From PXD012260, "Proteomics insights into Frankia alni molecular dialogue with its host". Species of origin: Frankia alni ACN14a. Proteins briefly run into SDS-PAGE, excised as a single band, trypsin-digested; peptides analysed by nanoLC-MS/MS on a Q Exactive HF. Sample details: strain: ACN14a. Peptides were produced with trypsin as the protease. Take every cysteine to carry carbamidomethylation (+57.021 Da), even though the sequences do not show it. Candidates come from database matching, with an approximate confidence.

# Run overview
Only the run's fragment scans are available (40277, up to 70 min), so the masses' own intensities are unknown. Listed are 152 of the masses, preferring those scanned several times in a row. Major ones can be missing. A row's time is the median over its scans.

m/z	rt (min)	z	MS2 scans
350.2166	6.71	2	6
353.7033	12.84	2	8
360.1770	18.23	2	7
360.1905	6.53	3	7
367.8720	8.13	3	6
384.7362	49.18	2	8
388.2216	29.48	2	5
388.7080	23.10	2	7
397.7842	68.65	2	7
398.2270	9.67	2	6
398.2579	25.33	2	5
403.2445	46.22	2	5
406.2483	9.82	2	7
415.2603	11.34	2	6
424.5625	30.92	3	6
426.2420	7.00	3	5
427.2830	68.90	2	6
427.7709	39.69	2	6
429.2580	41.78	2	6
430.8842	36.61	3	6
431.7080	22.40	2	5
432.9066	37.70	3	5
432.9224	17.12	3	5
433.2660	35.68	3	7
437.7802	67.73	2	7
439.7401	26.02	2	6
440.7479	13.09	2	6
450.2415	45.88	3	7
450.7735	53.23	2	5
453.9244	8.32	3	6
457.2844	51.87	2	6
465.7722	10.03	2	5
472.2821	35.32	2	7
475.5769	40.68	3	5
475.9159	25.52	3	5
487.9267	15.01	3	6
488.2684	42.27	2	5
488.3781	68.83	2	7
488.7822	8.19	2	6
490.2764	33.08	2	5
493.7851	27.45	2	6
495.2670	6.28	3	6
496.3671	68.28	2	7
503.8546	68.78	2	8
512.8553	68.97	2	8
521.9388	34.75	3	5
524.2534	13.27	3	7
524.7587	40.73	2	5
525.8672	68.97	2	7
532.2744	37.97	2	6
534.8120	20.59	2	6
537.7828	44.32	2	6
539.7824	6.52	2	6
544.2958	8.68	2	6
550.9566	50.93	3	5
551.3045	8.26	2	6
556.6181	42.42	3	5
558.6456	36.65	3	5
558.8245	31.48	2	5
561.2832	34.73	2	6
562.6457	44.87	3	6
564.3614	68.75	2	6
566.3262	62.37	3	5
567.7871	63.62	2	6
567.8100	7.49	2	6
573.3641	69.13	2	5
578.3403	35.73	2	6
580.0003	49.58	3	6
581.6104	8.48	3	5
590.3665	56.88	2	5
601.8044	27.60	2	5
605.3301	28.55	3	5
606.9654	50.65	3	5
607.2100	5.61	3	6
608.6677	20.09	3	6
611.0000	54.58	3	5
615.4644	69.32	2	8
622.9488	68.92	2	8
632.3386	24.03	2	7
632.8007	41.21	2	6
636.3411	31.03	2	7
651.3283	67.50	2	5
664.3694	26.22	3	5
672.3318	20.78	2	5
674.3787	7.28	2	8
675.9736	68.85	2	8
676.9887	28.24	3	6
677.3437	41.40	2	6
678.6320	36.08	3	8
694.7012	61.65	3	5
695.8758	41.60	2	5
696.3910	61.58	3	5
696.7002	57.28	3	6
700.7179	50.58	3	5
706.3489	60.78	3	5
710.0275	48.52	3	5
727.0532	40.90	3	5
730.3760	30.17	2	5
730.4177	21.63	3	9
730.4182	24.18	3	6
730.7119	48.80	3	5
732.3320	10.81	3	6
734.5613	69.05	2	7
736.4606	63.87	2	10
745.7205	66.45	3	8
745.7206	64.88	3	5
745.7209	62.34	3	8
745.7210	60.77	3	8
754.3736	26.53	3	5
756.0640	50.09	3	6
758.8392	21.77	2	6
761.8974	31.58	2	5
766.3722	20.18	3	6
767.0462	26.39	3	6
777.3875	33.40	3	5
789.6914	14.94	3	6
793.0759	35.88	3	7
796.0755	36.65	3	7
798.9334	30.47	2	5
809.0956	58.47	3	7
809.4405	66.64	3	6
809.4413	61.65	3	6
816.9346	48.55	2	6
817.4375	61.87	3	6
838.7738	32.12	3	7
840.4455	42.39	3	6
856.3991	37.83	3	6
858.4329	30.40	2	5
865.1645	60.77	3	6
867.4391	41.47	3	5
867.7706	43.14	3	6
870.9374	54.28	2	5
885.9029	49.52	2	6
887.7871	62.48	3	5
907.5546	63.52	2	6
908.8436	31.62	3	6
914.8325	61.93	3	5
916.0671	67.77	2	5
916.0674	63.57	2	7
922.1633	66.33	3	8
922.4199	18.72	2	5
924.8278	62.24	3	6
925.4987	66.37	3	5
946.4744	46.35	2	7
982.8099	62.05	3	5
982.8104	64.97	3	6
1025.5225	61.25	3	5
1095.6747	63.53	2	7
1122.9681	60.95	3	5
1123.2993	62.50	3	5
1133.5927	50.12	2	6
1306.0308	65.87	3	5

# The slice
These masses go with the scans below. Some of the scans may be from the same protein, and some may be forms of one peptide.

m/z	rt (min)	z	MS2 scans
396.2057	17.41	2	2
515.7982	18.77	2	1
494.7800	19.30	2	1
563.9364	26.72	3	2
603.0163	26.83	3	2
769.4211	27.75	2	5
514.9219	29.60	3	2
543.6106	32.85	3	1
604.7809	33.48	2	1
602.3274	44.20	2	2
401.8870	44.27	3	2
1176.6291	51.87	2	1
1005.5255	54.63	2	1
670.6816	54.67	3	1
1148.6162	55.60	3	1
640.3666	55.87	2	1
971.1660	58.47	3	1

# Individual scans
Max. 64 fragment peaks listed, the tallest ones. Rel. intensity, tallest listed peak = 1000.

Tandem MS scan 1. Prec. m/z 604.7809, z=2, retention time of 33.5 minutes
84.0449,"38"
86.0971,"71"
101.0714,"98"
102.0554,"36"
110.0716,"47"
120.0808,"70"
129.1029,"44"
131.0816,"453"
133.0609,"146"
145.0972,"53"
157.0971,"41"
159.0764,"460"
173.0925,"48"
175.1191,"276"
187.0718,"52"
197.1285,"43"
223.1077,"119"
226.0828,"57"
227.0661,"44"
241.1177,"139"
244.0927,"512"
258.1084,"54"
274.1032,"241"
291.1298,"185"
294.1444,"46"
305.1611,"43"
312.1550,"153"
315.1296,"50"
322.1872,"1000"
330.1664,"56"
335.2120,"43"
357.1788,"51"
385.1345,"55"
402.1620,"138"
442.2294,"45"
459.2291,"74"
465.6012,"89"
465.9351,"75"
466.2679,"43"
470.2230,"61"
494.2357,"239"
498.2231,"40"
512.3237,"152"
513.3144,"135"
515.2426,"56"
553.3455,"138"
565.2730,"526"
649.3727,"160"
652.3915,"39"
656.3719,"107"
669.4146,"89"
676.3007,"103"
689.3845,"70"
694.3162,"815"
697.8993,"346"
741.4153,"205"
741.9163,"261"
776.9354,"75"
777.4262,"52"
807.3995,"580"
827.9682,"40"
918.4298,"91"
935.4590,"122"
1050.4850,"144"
Leading candidate: SADQLEAGDFR, confident, 99%
Source protein: Aldo-keto reductase [NADP+] (FRAAL2956, Q0RLK4)
Peak labels: 84.0449: immonium E-H2O; 86.0971: immonium L/I; 101.0714: immonium Q; 102.0554: immonium E; 120.0808: immonium F; 131.0816: a2; 159.0764: b2; 175.1191: y1; 187.0718: int(AD); 244.0927: int(DQ); 258.1084: int(EAG); 274.1032: b3; 305.1611: y2-NH3; 315.1296: int(ADQ); 322.1872: y2; 357.1788: int(DQL); 385.1345: b4-NH3; 402.1620: b4; 442.2294: int(QLEA); 459.2291: y8-H2O(2+); 494.2357: y4; 498.2231: b5-NH3; 515.2426: b5; 565.2730: y5; 676.3007: y6-H2O; 694.3162: y6; 807.3995: y7; 918.4298: y8-NH3; 935.4590: y8; 1050.4850: y9

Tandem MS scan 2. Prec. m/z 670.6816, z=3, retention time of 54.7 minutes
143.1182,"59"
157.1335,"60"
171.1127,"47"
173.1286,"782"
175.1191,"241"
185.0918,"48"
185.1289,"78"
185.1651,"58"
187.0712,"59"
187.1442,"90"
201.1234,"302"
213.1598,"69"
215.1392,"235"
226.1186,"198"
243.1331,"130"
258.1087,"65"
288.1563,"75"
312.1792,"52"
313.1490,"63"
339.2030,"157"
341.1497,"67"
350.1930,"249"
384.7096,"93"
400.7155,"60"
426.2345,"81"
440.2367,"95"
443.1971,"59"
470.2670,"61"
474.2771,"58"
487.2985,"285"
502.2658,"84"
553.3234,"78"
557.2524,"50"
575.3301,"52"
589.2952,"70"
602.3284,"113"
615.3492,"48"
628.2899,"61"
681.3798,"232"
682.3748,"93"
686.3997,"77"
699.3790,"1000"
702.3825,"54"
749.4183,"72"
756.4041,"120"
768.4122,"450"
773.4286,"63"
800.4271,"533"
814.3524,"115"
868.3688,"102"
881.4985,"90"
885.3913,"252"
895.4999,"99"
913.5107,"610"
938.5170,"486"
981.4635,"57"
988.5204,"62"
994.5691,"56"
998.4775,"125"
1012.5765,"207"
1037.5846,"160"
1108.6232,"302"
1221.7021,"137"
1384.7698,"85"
Leading candidate: LEENAAADALVLTPDQLAR, probable, 90%
Source protein: Aldo-keto reductase [NADP+] (FRAAL2956, Q0RLK4)
Peak labels: 157.1335: int(AL-CO); 175.1191: y1; 185.1289: int(AL); 185.1651: int(LV-CO); 187.0712: int(AD); 213.1598: int(LV); 215.1392: a2; 243.1331: b2; 258.1087: int(AAD); 350.1930: y6(2+); 400.7155: y7(2+); 470.2670: y4-NH3; 487.2985: y4; 557.2524: b5; 602.3284: y5; 628.2899: b6; 699.3790: y6; 800.4271: y7; 814.3524: b8; 868.3688: b9-NH3; 885.3913: b9; 895.4999: y8-H2O; 913.5107: y8; 981.4635: b10-NH3; 994.5691: y9-H2O; 998.4775: b10; 1012.5765: y9; 1108.6232: y10-NH3

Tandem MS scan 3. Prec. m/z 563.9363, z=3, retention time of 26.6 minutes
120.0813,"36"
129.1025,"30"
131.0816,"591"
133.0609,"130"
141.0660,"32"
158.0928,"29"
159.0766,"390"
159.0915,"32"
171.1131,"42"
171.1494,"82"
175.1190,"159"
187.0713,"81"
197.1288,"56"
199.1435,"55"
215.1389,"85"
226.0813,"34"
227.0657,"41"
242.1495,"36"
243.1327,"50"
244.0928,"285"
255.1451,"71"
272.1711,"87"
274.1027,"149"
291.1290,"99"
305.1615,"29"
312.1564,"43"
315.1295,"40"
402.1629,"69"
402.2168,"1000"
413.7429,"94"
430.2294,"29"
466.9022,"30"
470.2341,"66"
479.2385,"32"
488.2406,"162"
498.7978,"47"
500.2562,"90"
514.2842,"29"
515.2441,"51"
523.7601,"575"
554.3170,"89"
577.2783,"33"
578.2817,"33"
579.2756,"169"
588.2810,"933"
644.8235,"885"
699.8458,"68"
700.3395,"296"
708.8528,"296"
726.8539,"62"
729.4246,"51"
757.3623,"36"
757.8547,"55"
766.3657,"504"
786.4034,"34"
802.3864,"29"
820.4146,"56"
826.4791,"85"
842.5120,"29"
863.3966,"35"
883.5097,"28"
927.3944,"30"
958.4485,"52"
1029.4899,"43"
Compared with scan 1, the neutral mass is about 481.24 Da heavier. Shared peaks include that scan's b2, b3, b4, b5 and y1.
Leading candidate: SADQLEAGDFRGGNPR, confident, 99%
Source protein: Aldo-keto reductase [NADP+] (FRAAL2956, Q0RLK4)
Peak labels: 120.0813: immonium F; 131.0816: a2; 141.0660: b2-H2O; 158.0928: y1-NH3; 159.0766: b2; 175.1190: y1; 187.0713: int(AD); 215.1389: int(LE-CO); 242.1495: int(QL); 243.1327: int(LE); 244.0928: int(DQ); 255.1451: y2-NH3; 272.1711: y2; 274.1027: b3; 315.1295: int(ADQ); 402.1629: b4; 402.2168: y7(2+); 479.2385: y9-H2O(2+); 488.2406: y9(2+); 500.2562: y5; 515.2441: b5; 523.7601: y10(2+); 579.2756: y11-H2O(2+); 588.2810: y11(2+); 644.8235: y12(2+); 699.8458: y13-H2O(2+); 700.3395: y13-NH3(2+); 708.8528: y13(2+); 757.3623: y14-H2O(2+); 757.8547: y14-NH3(2+); 766.3657: y14(2+); 786.4034: y7-NH3; 958.4485: y9-NH3; 1029.4899: y10-NH3

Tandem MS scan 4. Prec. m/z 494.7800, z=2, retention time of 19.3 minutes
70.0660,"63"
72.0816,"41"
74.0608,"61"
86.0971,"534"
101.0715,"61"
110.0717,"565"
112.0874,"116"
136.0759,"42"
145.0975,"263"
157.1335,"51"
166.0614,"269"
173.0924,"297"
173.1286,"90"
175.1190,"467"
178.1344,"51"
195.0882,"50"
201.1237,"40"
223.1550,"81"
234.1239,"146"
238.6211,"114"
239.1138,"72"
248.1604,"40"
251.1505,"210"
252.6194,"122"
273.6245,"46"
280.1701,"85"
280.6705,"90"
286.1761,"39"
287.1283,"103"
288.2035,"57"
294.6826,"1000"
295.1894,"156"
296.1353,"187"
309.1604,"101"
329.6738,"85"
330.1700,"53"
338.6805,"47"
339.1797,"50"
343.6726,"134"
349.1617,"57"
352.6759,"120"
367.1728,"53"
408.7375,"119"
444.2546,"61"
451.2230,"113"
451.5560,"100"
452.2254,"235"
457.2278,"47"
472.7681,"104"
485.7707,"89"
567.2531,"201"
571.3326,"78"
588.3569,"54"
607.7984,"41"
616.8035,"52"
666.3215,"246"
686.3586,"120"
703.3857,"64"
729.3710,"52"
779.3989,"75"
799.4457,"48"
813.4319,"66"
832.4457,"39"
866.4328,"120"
Leading candidate: TALDGSLRR, confident, 99%
Source protein: Aldo-keto reductase [NADP+] (FRAAL2956, Q0RLK4)
Peak labels: 74.0608: a1; 86.0971: immonium L/I; 112.0874: immonium R-NH3; 145.0975: a2; 173.0924: b2; 175.1190: y1; 286.1761: b3; 294.6826: y5(2+); 408.7375: y7(2+); 444.2546: y8(2+); 485.7707: prec-H2O(2+); 571.3326: y5-NH3; 588.3569: y5; 686.3586: y6-NH3; 703.3857: y6; 799.4457: y7-NH3
Probably co-isolated: IHGATHSLVDYNR (3+), giving 251.1505: b2; 452.2254: y3; 567.2531: y4; 666.3215: y5; 866.4328: y7

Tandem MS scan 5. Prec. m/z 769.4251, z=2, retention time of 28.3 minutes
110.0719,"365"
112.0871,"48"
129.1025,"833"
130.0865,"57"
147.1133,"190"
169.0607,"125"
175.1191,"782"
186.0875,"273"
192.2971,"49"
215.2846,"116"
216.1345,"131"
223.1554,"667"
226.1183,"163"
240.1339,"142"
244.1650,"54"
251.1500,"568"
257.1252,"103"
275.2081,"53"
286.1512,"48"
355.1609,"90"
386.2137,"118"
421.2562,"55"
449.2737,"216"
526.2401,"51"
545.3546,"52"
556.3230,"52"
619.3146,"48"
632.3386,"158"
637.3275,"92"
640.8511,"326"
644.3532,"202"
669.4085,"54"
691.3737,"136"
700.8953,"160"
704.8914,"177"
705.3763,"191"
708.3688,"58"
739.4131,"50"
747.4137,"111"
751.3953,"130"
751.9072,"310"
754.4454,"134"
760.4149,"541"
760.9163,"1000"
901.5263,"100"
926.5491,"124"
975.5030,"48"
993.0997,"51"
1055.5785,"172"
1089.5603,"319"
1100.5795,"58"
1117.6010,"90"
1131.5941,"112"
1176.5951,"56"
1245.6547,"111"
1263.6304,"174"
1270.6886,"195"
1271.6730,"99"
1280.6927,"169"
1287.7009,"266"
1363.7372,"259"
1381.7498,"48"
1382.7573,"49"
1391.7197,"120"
Leading candidate: HIGLSEAGVETIRR, confident, 99%
Source protein: Aldo-keto reductase [NADP+] (FRAAL2956, Q0RLK4)
Peak labels: 110.0719: immonium H; 112.0871: immonium R-NH3; 175.1191: y1; 223.1554: a2; 251.1500: b2; 421.2562: b4; 545.3546: y4; 619.3146: b6-H2O; 637.3275: b6; 644.3532: y12(2+); 700.8953: y13(2+); 708.3688: b7; 760.4149: prec-H2O(2+); 760.9163: prec-NH3(2+); 901.5263: y8; 975.5030: b10-H2O; 1100.5795: y10-NH3; 1117.6010: y10; 1270.6886: y12-NH3; 1287.7009: y12; 1363.7372: b13; 1382.7573: y13-H2O

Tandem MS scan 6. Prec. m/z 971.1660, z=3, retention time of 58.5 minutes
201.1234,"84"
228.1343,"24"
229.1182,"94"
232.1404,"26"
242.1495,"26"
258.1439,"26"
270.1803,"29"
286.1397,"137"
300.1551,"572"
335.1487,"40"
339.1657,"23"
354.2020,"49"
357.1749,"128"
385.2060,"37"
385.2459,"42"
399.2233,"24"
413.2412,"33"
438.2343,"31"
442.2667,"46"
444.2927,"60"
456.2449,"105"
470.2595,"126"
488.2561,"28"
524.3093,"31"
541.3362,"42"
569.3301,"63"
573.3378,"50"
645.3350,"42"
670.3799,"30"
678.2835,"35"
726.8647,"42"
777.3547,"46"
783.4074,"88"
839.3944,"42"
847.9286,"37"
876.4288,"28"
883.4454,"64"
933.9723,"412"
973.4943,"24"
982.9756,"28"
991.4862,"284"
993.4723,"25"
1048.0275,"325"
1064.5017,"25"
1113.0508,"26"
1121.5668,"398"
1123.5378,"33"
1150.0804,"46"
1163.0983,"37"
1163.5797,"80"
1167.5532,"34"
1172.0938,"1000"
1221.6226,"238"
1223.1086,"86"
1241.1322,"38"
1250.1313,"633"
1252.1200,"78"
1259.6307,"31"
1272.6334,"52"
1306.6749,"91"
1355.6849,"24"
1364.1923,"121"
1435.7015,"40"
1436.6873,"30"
Leading candidate: ALDLGVTFLDTAEIYGPYRNEELVGR, confident, 99%
Source protein: Aldo-keto reductase [NADP+] (FRAAL2956, Q0RLK4)
Peak labels: 201.1234: int(VT); 229.1182: int(LD); 232.1404: y2; 258.1439: int(GVT); 270.1803: int(LGV); 286.1397: int(DLG); 300.1551: b3; 385.2060: int(DLGV); 385.2459: a4; 399.2233: int(LDLG); 413.2412: b4; 442.2667: a5; 444.2927: y4; 470.2595: b5; 541.3362: a6; 569.3301: b6; 573.3378: y5; 645.3350: y11(2+); 670.3799: b7; 726.8647: y12(2+); 783.4074: y13(2+); 847.9286: y14(2+); 883.4454: y15(2+); 933.9723: y16(2+); 982.9756: y17-NH3(2+); 991.4862: y17(2+); 1048.0275: y18(2+); 1113.0508: y19-NH3(2+); 1121.5668: y19(2+); 1163.5797: y20-NH3(2+); 1172.0938: y20(2+); 1221.6226: y21(2+); 1241.1322: y22-H2O(2+); 1250.1313: y22(2+); 1272.6334: y11-NH3; 1306.6749: y23(2+); 1355.6849: y24-NH3(2+); 1364.1923: y24(2+); 1435.7015: y12-NH3

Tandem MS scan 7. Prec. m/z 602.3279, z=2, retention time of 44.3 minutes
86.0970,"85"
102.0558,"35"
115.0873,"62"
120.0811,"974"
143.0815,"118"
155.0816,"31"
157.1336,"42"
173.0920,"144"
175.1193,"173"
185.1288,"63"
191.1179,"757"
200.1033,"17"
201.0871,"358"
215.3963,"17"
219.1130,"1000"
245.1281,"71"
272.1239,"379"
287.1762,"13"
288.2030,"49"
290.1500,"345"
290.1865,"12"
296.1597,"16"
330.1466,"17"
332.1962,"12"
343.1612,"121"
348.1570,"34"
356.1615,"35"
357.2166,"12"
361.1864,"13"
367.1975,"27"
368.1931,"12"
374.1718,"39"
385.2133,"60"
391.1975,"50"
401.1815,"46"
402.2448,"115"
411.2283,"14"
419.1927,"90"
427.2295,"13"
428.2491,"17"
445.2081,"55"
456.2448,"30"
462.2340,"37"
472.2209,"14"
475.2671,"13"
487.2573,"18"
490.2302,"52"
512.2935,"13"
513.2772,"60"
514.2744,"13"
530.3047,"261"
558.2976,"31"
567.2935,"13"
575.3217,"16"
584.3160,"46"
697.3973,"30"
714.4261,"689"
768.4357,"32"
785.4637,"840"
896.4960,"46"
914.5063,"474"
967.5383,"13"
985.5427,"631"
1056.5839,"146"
Leading candidate: FAAEALAQNLR, confident, 99%
Source protein: Aldo-keto reductase [NADP+] (FRAAL2956, Q0RLK4)
Peak labels: 86.0970: immonium L/I; 102.0558: immonium E; 115.0873: int(AA-CO); 120.0811: immonium F; 143.0815: int(AA); 157.1336: int(AL-CO); 173.0920: int(AE-CO); 175.1193: y1; 185.1288: int(AL); 191.1179: a2; 200.1033: int(AQ); 201.0871: int(AE); 219.1130: b2; 272.1239: int(AAE); 288.2030: y2; 290.1500: b3; 343.1612: int(AAEA); 391.1975: a4; 401.1815: b4-H2O; 402.2448: y3; 419.1927: b4; 427.2295: int(LAQN); 462.2340: a5; 472.2209: b5-H2O; 490.2302: b5; 512.2935: y4-H2O; 513.2772: y4-NH3; 530.3047: y4; 584.3160: y5-NH3; 697.3973: y6-NH3; 714.4261: y6; 768.4357: y7-NH3; 785.4637: y7; 896.4960: y8-H2O; 914.5063: y8; 967.5383: y9-H2O; 985.5427: y9; 1056.5839: y10

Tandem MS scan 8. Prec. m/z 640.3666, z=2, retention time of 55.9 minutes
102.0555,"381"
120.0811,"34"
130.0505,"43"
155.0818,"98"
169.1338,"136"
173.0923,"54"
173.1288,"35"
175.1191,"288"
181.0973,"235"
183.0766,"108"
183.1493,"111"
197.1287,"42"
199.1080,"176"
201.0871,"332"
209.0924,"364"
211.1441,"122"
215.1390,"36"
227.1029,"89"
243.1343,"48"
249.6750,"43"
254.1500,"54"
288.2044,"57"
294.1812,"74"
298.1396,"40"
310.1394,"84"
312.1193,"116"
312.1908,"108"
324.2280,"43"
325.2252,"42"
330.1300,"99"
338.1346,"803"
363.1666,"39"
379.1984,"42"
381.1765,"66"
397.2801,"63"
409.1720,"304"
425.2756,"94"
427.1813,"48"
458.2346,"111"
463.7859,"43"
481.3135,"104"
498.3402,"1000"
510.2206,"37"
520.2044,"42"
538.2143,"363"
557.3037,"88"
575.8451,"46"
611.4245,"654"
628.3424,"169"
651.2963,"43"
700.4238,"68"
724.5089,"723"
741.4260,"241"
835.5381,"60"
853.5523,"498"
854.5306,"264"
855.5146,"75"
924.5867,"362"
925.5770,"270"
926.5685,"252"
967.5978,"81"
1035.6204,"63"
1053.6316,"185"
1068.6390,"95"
Leading candidate: EPEAEILPLLR, confident, 99%
Source protein: Aldo-keto reductase [NADP+] (FRAAL2956, Q0RLK4)
Peak labels: 102.0555: a1; 173.0923: int(EA-CO); 175.1191: y1; 183.0766: int(EA-H2O); 199.1080: a2; 201.0871: int(EA); 209.0924: b2-H2O; 215.1390: int(EI-CO); 227.1029: b2; 243.1343: int(EI); 288.2044: y2; 298.1396: int(PEA); 312.1193: int(EAE-H2O); 324.2280: int(ILP); 330.1300: int(EAE); 338.1346: b3-H2O; 409.1720: b4-H2O; 427.1813: b4; 481.3135: y4-NH3; 498.3402: y4; 538.2143: b5-H2O; 575.8451: y10(2+); 611.4245: y5; 651.2963: b6-H2O; 724.5089: y6; 835.5381: y7-H2O; 853.5523: y7; 924.5867: y8; 1035.6204: y9-H2O; 1053.6316: y9
Probably co-isolated: LPTLLLAVGPER (2+), giving 211.1441: b2; 312.1908: b3; 425.2756: b4; 458.2346: y4; 557.3037: y5; 628.3424: y6; 741.4260: y7; 967.5978: y9; 1068.6390: y10

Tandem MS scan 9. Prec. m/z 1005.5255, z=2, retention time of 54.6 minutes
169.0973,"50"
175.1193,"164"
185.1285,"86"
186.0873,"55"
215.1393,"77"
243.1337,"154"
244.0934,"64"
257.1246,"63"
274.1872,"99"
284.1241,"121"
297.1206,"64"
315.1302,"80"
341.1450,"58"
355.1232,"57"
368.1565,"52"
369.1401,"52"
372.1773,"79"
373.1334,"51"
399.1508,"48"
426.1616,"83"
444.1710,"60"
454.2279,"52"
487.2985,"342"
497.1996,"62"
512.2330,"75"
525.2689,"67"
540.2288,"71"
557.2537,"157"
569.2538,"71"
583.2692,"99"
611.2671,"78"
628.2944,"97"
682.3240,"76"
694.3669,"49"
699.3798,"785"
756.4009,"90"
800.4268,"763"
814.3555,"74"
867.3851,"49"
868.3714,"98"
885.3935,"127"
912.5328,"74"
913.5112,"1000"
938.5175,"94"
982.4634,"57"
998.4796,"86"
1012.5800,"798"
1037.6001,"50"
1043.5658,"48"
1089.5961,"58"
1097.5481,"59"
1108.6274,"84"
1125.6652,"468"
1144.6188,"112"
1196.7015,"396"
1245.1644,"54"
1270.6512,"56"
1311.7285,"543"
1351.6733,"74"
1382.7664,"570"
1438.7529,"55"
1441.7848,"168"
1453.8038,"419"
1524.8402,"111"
Same neutral mass as scan 2, at another charge and at about the same time. Recurring here: that scan's b9, b10, y1, y4, y6, y7, y8 and y9.
Leading candidate: LEENAAADALVLTPDQLAR, confident, 99%
Source protein: Aldo-keto reductase [NADP+] (FRAAL2956, Q0RLK4)
Peak labels: 175.1193: y1; 185.1285: int(AL); 186.0873: int(NA); 215.1393: a2; 243.1337: b2; 244.0934: int(EN); 257.1246: int(NAA); 297.1206: int(ENA-H2O); 315.1302: int(ENA); 341.1450: int(PDQ); 355.1232: int(EEN-H2O); 372.1773: b3; 373.1334: int(EEN); 444.1710: int(EENA); 454.2279: int(PDQL); 487.2985: y4; 525.2689: int(PDQLA); 540.2288: b5-NH3; 557.2537: b5; 611.2671: b6-NH3; 628.2944: b6; 699.3798: y6; 800.4268: y7; 814.3555: b8; 867.3851: b9-H2O; 868.3714: b9-NH3; 885.3935: b9; 913.5112: y8; 998.4796: b10; 1012.5800: y9; 1097.5481: b11; 1108.6274: y10-NH3; 1125.6652: y10; 1196.7015: y11; 1311.7285: y12; 1382.7664: y13; 1453.8038: y14; 1524.8402: y15

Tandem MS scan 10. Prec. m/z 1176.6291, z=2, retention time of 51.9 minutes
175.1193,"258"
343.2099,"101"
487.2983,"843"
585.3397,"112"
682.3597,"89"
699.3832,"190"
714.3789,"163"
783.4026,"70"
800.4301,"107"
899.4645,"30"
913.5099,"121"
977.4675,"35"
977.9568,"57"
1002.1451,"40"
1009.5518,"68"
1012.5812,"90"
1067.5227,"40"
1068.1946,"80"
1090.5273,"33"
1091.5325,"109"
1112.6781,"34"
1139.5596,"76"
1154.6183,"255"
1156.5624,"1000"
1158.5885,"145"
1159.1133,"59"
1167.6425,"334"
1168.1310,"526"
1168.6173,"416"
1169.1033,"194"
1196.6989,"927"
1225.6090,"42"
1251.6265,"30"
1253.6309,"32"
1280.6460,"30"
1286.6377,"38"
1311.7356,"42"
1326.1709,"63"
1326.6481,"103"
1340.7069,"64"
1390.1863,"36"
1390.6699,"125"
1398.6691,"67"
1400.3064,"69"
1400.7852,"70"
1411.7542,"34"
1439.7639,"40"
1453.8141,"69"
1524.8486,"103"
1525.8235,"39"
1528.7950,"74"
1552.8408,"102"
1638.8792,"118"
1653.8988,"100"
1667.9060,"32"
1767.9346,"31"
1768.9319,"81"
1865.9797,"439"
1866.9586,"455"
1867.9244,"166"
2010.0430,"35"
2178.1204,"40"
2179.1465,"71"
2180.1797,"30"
Against scan 9, this peptide measures about 342.21 Da heavier. The peaks in common include that scan's y6, y7, y8, y9, y11, y12, y14 and y15. Shifted by that mass: that scan's b2 to 585.3397 (b5 here), b3 to 714.3789 (b6 here), b5 to 899.4645 (b8 here), b8 to 1156.5624 (b11 here), b10 to 1340.7069 (b13 here).
Leading candidate: VSRLEENAAADALVLTPDQLAR, confident, 99%
Source protein: Aldo-keto reductase [NADP+] (FRAAL2956, Q0RLK4)
Peak labels: 175.1193: y1; 343.2099: b3; 487.2983: y4; 585.3397: b5; 682.3597: y6-NH3; 699.3832: y6; 714.3789: b6; 783.4026: y7-NH3; 800.4301: y7; 899.4645: b8; 913.5099: y8; 1012.5812: y9; 1139.5596: b11-NH3; 1156.5624: b11; 1167.6425: prec-H2O(2+); 1168.1310: prec-NH3(2+); 1196.6989: y11; 1311.7356: y12; 1340.7069: b13; 1411.7542: a14; 1439.7639: b14; 1453.8141: y14; 1524.8486: y15; 1552.8408: b15; 1638.8792: y16; 1653.8988: b16; 1767.9346: y17; 1865.9797: b18; 2010.0430: y19; 2178.1204: b21

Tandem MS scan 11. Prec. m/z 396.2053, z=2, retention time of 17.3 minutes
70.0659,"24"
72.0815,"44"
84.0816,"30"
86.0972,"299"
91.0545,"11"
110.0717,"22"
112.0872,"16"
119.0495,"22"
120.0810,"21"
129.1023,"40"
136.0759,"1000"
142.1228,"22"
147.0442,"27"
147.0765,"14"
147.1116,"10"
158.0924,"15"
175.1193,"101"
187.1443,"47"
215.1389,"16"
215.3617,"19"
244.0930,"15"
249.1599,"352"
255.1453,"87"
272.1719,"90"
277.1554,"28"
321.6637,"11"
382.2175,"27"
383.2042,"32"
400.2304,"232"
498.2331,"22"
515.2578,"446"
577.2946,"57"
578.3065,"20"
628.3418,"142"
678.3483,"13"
Leading candidate: no reliable match

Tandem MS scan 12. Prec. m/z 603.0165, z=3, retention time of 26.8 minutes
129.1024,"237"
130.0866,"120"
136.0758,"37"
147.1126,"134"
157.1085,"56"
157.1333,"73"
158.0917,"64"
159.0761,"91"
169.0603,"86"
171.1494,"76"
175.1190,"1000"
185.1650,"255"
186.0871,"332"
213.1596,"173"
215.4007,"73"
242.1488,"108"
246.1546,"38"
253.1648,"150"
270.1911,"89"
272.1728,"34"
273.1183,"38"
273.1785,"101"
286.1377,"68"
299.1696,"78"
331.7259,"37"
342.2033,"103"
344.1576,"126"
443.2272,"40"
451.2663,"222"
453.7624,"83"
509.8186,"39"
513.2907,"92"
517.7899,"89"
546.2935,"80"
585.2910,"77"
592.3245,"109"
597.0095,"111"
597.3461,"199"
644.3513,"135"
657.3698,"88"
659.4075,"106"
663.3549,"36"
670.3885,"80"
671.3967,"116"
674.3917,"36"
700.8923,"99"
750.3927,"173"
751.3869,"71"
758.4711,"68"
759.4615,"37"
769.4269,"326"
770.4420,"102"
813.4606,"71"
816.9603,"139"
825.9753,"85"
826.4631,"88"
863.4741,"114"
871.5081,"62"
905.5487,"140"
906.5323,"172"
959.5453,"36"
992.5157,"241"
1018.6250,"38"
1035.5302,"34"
Relative to scan 5, this peptide measures about 269.19 Da heavier. Shared peaks include that scan's y1, y12(2+) and y13(2+).
Leading candidate: IRHIGLSEAGVETIRR, confident, 99%
Source protein: Aldo-keto reductase [NADP+] (FRAAL2956, Q0RLK4)
Peak labels: 157.1085: y1-H2O; 158.0917: y1-NH3; 175.1190: y1; 253.1648: b2-NH3; 270.1911: b2; 273.1785: y4(2+); 286.1377: int(GVE); 451.2663: y8(2+); 453.7624: b8(2+); 517.7899: b10(2+); 597.0095: prec-H2O(3+); 597.3461: prec-NH3(3+); 644.3513: y12(2+); 657.3698: y5-NH3; 674.3917: y5; 700.8923: y13(2+); 759.4615: b7-H2O; 769.4269: y14(2+); 813.4606: y7-NH3; 816.9603: b15(2+); 959.5453: b9-H2O
Probably co-isolated: IVELSAGTMKR (2+), giving 213.1596: b2; 342.2033: b3; 592.3245: y5; 663.3549: y6; 750.3927: y7; 863.4741: y8; 992.5157: y9

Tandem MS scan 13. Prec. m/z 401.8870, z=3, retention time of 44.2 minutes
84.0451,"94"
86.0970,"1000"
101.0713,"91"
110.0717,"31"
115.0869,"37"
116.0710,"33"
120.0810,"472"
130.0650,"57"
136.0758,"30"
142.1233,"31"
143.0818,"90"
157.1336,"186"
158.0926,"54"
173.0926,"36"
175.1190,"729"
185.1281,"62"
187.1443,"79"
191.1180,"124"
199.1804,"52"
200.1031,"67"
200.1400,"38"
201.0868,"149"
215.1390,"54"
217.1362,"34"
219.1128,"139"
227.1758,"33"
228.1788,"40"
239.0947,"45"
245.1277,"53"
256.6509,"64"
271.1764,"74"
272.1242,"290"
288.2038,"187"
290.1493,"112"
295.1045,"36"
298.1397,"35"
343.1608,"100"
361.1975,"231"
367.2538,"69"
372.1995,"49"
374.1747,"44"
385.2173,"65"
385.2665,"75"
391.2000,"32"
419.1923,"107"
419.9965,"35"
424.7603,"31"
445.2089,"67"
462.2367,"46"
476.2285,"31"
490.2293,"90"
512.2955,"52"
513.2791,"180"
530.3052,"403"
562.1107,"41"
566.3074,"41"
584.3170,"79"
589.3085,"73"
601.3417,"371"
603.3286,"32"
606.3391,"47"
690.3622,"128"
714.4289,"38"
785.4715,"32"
The same neutral mass as scan 7, at another charge and at about the same time. Shared peaks include that scan's b2, b3, b4, b5, y1, y2, y4 and y6.
Leading candidate: FAAEALAQNLR, confident, 99%
Source protein: Aldo-keto reductase [NADP+] (FRAAL2956, Q0RLK4)
Peak labels: 84.0451: immonium E-H2O; 86.0970: immonium L/I; 101.0713: immonium Q; 115.0869: int(AA-CO); 120.0810: immonium F; 143.0818: int(AA); 157.1336: int(AL-CO); 158.0926: y1-NH3; 173.0926: int(AE-CO); 175.1190: y1; 185.1281: int(AL); 191.1180: a2; 200.1031: int(AQ); 201.0868: int(AE); 219.1128: b2; 271.1764: y2-NH3; 272.1242: int(AAE); 288.2038: y2; 290.1493: b3; 343.1608: int(AAEA); 385.2173: y3-NH3; 391.2000: a4; 419.1923: b4; 462.2367: a5; 490.2293: b5; 512.2955: y4-H2O; 513.2791: y4-NH3; 530.3052: y4; 584.3170: y5-NH3; 601.3417: y5; 714.4289: y6

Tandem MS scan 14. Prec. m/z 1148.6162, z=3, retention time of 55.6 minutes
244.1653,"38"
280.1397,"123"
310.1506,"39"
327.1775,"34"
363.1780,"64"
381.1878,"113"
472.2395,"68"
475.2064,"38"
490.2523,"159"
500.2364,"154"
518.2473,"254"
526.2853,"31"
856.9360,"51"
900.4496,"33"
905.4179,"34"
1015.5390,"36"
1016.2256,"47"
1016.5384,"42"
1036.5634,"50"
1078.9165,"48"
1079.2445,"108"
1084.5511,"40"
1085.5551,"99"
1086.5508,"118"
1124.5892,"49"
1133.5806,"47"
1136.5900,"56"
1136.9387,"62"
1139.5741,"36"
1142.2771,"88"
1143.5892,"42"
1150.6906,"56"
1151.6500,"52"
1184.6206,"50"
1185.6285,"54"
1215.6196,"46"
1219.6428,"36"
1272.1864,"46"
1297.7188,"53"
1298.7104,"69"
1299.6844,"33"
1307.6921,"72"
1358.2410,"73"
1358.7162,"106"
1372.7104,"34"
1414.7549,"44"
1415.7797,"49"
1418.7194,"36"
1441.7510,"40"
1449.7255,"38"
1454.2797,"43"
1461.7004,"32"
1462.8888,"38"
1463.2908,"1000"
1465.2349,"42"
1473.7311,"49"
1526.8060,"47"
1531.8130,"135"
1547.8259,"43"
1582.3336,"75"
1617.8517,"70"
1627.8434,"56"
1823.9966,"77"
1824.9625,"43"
Leading candidate: AHATHPITALQTEYSLWSREPEAEILPLLR with an M+1 precursor, probable, 90%
Source protein: Aldo-keto reductase [NADP+] (FRAAL2956, Q0RLK4)
Peak labels: 280.1397: b3; 310.1506: int(HAT); 363.1780: b4-H2O; 381.1878: b4; 472.2395: int(LQTE); 490.2523: a5; 500.2364: b5-H2O; 518.2473: b5; 1036.5634: y17(2+); 1124.5892: b11-NH3; 1142.2771: prec-H2O(3+); 1150.6906: y10; 1215.6196: y20(2+); 1272.1864: y21(2+); 1298.7104: y22-H2O(2+); 1307.6921: y22(2+); 1358.2410: y23(2+); 1414.7549: y24(2+); 1454.2797: y25-H2O(2+); 1463.2908: y25(2+); 1531.8130: y26(2+); 1582.3336: y27(2+); 1617.8517: y28(2+)

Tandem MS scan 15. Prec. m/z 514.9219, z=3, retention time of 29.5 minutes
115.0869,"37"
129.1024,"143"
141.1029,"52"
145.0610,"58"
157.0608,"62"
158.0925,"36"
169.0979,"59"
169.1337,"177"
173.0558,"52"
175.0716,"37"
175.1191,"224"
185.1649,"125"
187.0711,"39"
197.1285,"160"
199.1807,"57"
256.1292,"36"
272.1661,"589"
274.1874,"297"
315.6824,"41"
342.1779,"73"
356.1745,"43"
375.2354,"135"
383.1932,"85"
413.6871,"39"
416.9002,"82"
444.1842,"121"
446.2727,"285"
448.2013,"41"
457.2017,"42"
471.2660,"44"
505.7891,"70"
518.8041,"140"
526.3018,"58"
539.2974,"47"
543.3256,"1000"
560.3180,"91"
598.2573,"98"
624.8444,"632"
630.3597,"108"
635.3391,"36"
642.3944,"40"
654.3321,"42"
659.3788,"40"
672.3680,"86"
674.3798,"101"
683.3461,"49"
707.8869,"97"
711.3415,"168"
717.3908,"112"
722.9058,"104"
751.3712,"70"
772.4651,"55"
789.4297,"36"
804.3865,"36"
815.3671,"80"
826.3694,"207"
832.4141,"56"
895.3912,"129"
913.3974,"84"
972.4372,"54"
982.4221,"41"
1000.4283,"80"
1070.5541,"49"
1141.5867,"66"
Leading candidate: DGDRPGLDSSPASLR, confident, 99%
Source protein: Aldo-keto reductase [NADP+] (FRAAL2956, Q0RLK4)
Peak labels: 141.1029: int(PA-CO); 145.0610: a2; 157.0608: int(SS-H2O); 158.0925: y1-NH3; 169.0979: int(PA); 173.0558: b2; 175.0716: int(SS); 175.1191: y1; 256.1292: int(SPA); 272.1661: y5(2+); 315.6824: y6(2+); 356.1745: b7(2+); 375.2354: y3; 383.1932: int(PGLD); 413.6871: b8(2+); 444.1842: b4; 446.2727: y4; 448.2013: b9-H2O(2+); 457.2017: b9(2+); 526.3018: y5-NH3; 543.3256: y5; 598.2573: b6; 630.3597: y6; 683.3461: a7; 711.3415: b7; 717.3908: y7; 826.3694: b8; 832.4141: y8; 895.3912: b9-H2O; 913.3974: b9; 972.4372: a10; 982.4221: b10-H2O; 1000.4283: b10

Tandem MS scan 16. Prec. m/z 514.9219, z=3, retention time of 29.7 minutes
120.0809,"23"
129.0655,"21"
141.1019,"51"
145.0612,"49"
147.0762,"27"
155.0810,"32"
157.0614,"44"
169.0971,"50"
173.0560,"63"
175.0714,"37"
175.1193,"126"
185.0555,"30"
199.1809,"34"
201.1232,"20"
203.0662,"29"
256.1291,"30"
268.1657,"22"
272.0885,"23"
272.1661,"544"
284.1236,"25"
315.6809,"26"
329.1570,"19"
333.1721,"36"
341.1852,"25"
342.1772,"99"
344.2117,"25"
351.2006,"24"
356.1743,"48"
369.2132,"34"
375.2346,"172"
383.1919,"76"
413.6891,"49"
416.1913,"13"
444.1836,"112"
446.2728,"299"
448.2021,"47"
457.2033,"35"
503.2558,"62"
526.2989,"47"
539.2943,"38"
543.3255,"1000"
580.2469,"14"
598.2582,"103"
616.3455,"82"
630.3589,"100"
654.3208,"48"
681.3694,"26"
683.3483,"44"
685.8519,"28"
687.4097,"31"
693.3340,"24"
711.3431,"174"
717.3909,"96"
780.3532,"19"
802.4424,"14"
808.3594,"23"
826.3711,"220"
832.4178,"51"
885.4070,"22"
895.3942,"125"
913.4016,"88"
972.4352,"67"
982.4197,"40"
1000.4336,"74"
The same precursor as scan 15 and at about the same time. The peaks in common include that scan's y3, y4, y5, y5(2+), y6, y6(2+), y7 and y8.
Leading candidate: DGDRPGLDSSPASLR, confident, 99%
Source protein: Aldo-keto reductase [NADP+] (FRAAL2956, Q0RLK4)
Peak labels: 141.1019: int(PA-CO); 145.0612: a2; 147.0762: int(SS-CO); 155.0810: int(PG); 157.0614: int(SS-H2O); 169.0971: int(PA); 173.0560: b2; 175.0714: int(SS); 175.1193: y1; 185.0555: int(DS-H2O); 201.1232: int(SL); 203.0662: int(DS); 256.1291: int(SPA); 268.1657: int(PGL); 272.1661: y5(2+); 315.6809: y6(2+); 329.1570: int(GDR); 356.1743: b7(2+); 369.2132: int(PASL); 375.2346: y3; 383.1919: int(PGLD); 413.6891: b8(2+); 416.1913: a4; 444.1836: b4; 446.2728: y4; 448.2021: b9-H2O(2+); 457.2033: b9(2+); 526.2989: y5-NH3; 543.3255: y5; 580.2469: b6-H2O; 598.2582: b6; 630.3589: y6; 683.3483: a7; 685.8519: y13(2+); 693.3340: b7-H2O; 711.3431: b7; 717.3909: y7; 808.3594: b8-H2O; 826.3711: b8; 832.4178: y8; 885.4070: a9; 895.3942: b9-H2O; 913.4016: b9; 972.4352: a10; 982.4197: b10-H2O; 1000.4336: b10

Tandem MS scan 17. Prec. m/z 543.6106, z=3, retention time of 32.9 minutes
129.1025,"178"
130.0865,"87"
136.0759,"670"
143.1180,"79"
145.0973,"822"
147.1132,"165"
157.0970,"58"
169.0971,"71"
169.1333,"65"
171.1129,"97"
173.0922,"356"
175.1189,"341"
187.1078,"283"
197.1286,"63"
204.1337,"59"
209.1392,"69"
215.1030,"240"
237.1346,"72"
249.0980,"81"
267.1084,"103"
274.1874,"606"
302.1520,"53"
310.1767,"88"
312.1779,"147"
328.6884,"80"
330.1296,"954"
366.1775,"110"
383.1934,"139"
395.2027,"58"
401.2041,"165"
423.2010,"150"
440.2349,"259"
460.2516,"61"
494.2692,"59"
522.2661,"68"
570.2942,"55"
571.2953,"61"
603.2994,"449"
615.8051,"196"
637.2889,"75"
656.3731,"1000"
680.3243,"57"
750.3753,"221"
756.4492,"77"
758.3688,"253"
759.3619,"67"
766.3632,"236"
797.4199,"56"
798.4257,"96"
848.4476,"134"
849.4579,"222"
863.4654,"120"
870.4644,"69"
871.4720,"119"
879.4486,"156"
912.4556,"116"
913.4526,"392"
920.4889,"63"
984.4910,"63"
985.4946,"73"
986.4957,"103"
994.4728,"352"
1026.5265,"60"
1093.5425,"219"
Leading candidate: LGVEHVDLYYQHR, confident, 99%
Source protein: Aldo-keto reductase [NADP+] (FRAAL2956, Q0RLK4)
Peak labels: 136.0759: immonium Y; 143.1180: a2; 171.1129: b2; 175.1189: y1; 302.1520: y4(2+); 312.1779: y2; 366.1775: int(VEH); 423.2010: int(GVEH); 440.2349: y3; 603.2994: y4; 615.8051: y9(2+); 680.3243: y10(2+); 750.3753: b7; 758.3688: y12(2+); 766.3632: y5; 863.4654: b8; 879.4486: y6; 994.4728: y7; 1026.5265: b9; 1093.5425: y8
Probably co-isolated: VDDVPVADVR (2+), giving 215.1030: b2; 274.1874: y2; 330.1296: b3; 460.2516: y4; 656.3731: y6; 870.4644: y8; 985.4946: y9

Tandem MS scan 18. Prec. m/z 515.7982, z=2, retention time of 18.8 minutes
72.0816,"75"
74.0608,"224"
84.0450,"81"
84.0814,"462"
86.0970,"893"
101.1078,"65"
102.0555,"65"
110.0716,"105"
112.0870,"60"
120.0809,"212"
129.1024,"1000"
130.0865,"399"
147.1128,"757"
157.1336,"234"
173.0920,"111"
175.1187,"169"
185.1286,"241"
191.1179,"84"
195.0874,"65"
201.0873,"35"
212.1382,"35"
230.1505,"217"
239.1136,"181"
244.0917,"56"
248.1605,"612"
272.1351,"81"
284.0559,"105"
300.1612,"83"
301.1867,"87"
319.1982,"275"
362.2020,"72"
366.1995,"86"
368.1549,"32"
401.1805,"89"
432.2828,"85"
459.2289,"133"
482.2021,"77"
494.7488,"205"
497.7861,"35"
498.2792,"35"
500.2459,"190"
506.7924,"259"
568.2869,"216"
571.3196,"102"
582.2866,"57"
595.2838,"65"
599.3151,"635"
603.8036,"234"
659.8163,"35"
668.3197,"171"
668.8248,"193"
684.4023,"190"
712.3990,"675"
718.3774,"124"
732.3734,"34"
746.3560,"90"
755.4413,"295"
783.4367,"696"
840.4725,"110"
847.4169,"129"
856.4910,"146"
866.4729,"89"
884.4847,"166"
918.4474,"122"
Leading candidate: RDEVVLATK, probable, 95%
Source protein: Aldo-keto reductase [NADP+] (FRAAL2956, Q0RLK4)
Peak labels: 72.0816: immonium V; 74.0608: immonium T; 84.0450: immonium E-H2O; 84.0814: immonium K-NH3; 86.0970: immonium L/I; 101.1078: immonium K; 102.0555: immonium E; 112.0870: immonium R-NH3; 129.1024: y1-H2O; 130.0865: y1-NH3; 147.1128: y1; 173.0920: int(AT); 230.1505: y2-H2O; 248.1605: y2; 272.1351: b2; 300.1612: b5(2+); 301.1867: y3-H2O; 319.1982: y3; 401.1805: b3; 432.2828: y4; 500.2459: b4; 506.7924: prec-H2O(2+); 571.3196: a5; 582.2866: b5-NH3; 599.3151: b5; 684.4023: a6; 712.3990: b6; 755.4413: a7; 783.4367: b7; 856.4910: a8; 866.4729: b8-H2O; 884.4847: b8
Probably co-isolated: IAENELQSK (2+), giving 185.1286: b2; 362.2020: y3; 718.3774: y6; 847.4169: y7; 918.4474: y8

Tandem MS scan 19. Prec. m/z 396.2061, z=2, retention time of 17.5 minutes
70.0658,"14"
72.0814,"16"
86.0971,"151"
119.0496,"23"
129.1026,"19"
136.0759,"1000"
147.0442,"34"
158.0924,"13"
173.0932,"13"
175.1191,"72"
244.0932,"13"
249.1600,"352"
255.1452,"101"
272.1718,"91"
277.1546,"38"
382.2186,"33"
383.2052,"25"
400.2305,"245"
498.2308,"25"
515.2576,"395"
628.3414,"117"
Leading candidate: no confident match

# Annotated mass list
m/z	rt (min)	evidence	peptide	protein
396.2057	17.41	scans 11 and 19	no label	-
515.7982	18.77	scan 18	RDEVVLATK	Aldo-keto reductase [NADP+] (Q0RLK4)
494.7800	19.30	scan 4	TALDGSLRR	Aldo-keto reductase [NADP+] (Q0RLK4)
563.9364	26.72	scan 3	SADQLEAGDFRGGNPR	Aldo-keto reductase [NADP+] (Q0RLK4)
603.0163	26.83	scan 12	IRHIGLSEAGVETIRR	Aldo-keto reductase [NADP+] (Q0RLK4)
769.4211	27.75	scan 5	HIGLSEAGVETIRR	Aldo-keto reductase [NADP+] (Q0RLK4)
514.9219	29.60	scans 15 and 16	DGDRPGLDSSPASLR	Aldo-keto reductase [NADP+] (Q0RLK4)
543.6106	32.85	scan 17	LGVEHVDLYYQHR	Aldo-keto reductase [NADP+] (Q0RLK4)
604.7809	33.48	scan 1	SADQLEAGDFR	Aldo-keto reductase [NADP+] (Q0RLK4)
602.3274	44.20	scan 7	FAAEALAQNLR	Aldo-keto reductase [NADP+] (Q0RLK4)
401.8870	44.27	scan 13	FAAEALAQNLR	Aldo-keto reductase [NADP+] (Q0RLK4)
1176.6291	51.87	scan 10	VSRLEENAAADALVLTPDQLAR	Aldo-keto reductase [NADP+] (Q0RLK4)
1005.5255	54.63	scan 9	LEENAAADALVLTPDQLAR	Aldo-keto reductase [NADP+] (Q0RLK4)
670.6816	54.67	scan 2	LEENAAADALVLTPDQLAR	Aldo-keto reductase [NADP+] (Q0RLK4)
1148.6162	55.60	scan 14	AHATHPITALQTEYSLWSREPEAEILPLLR with an M+1 precursor	Aldo-keto reductase [NADP+] (Q0RLK4)
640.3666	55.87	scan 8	EPEAEILPLLR	Aldo-keto reductase [NADP+] (Q0RLK4)
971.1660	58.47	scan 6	ALDLGVTFLDTAEIYGPYRNEELVGR	Aldo-keto reductase [NADP+] (Q0RLK4)

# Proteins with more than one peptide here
- Scans 1, 2, 3, 4, 5, 6, 7, 8, 9, 10, 12, 13, 14, 15, 16, 17 and 18: 14 peptides of Aldo-keto reductase [NADP+] (FRAAL2956, Q0RLK4). These scans cover residues 22-47, 53-61, 69-105, 128-173, 196-222 and 262-283 of its 303 residues.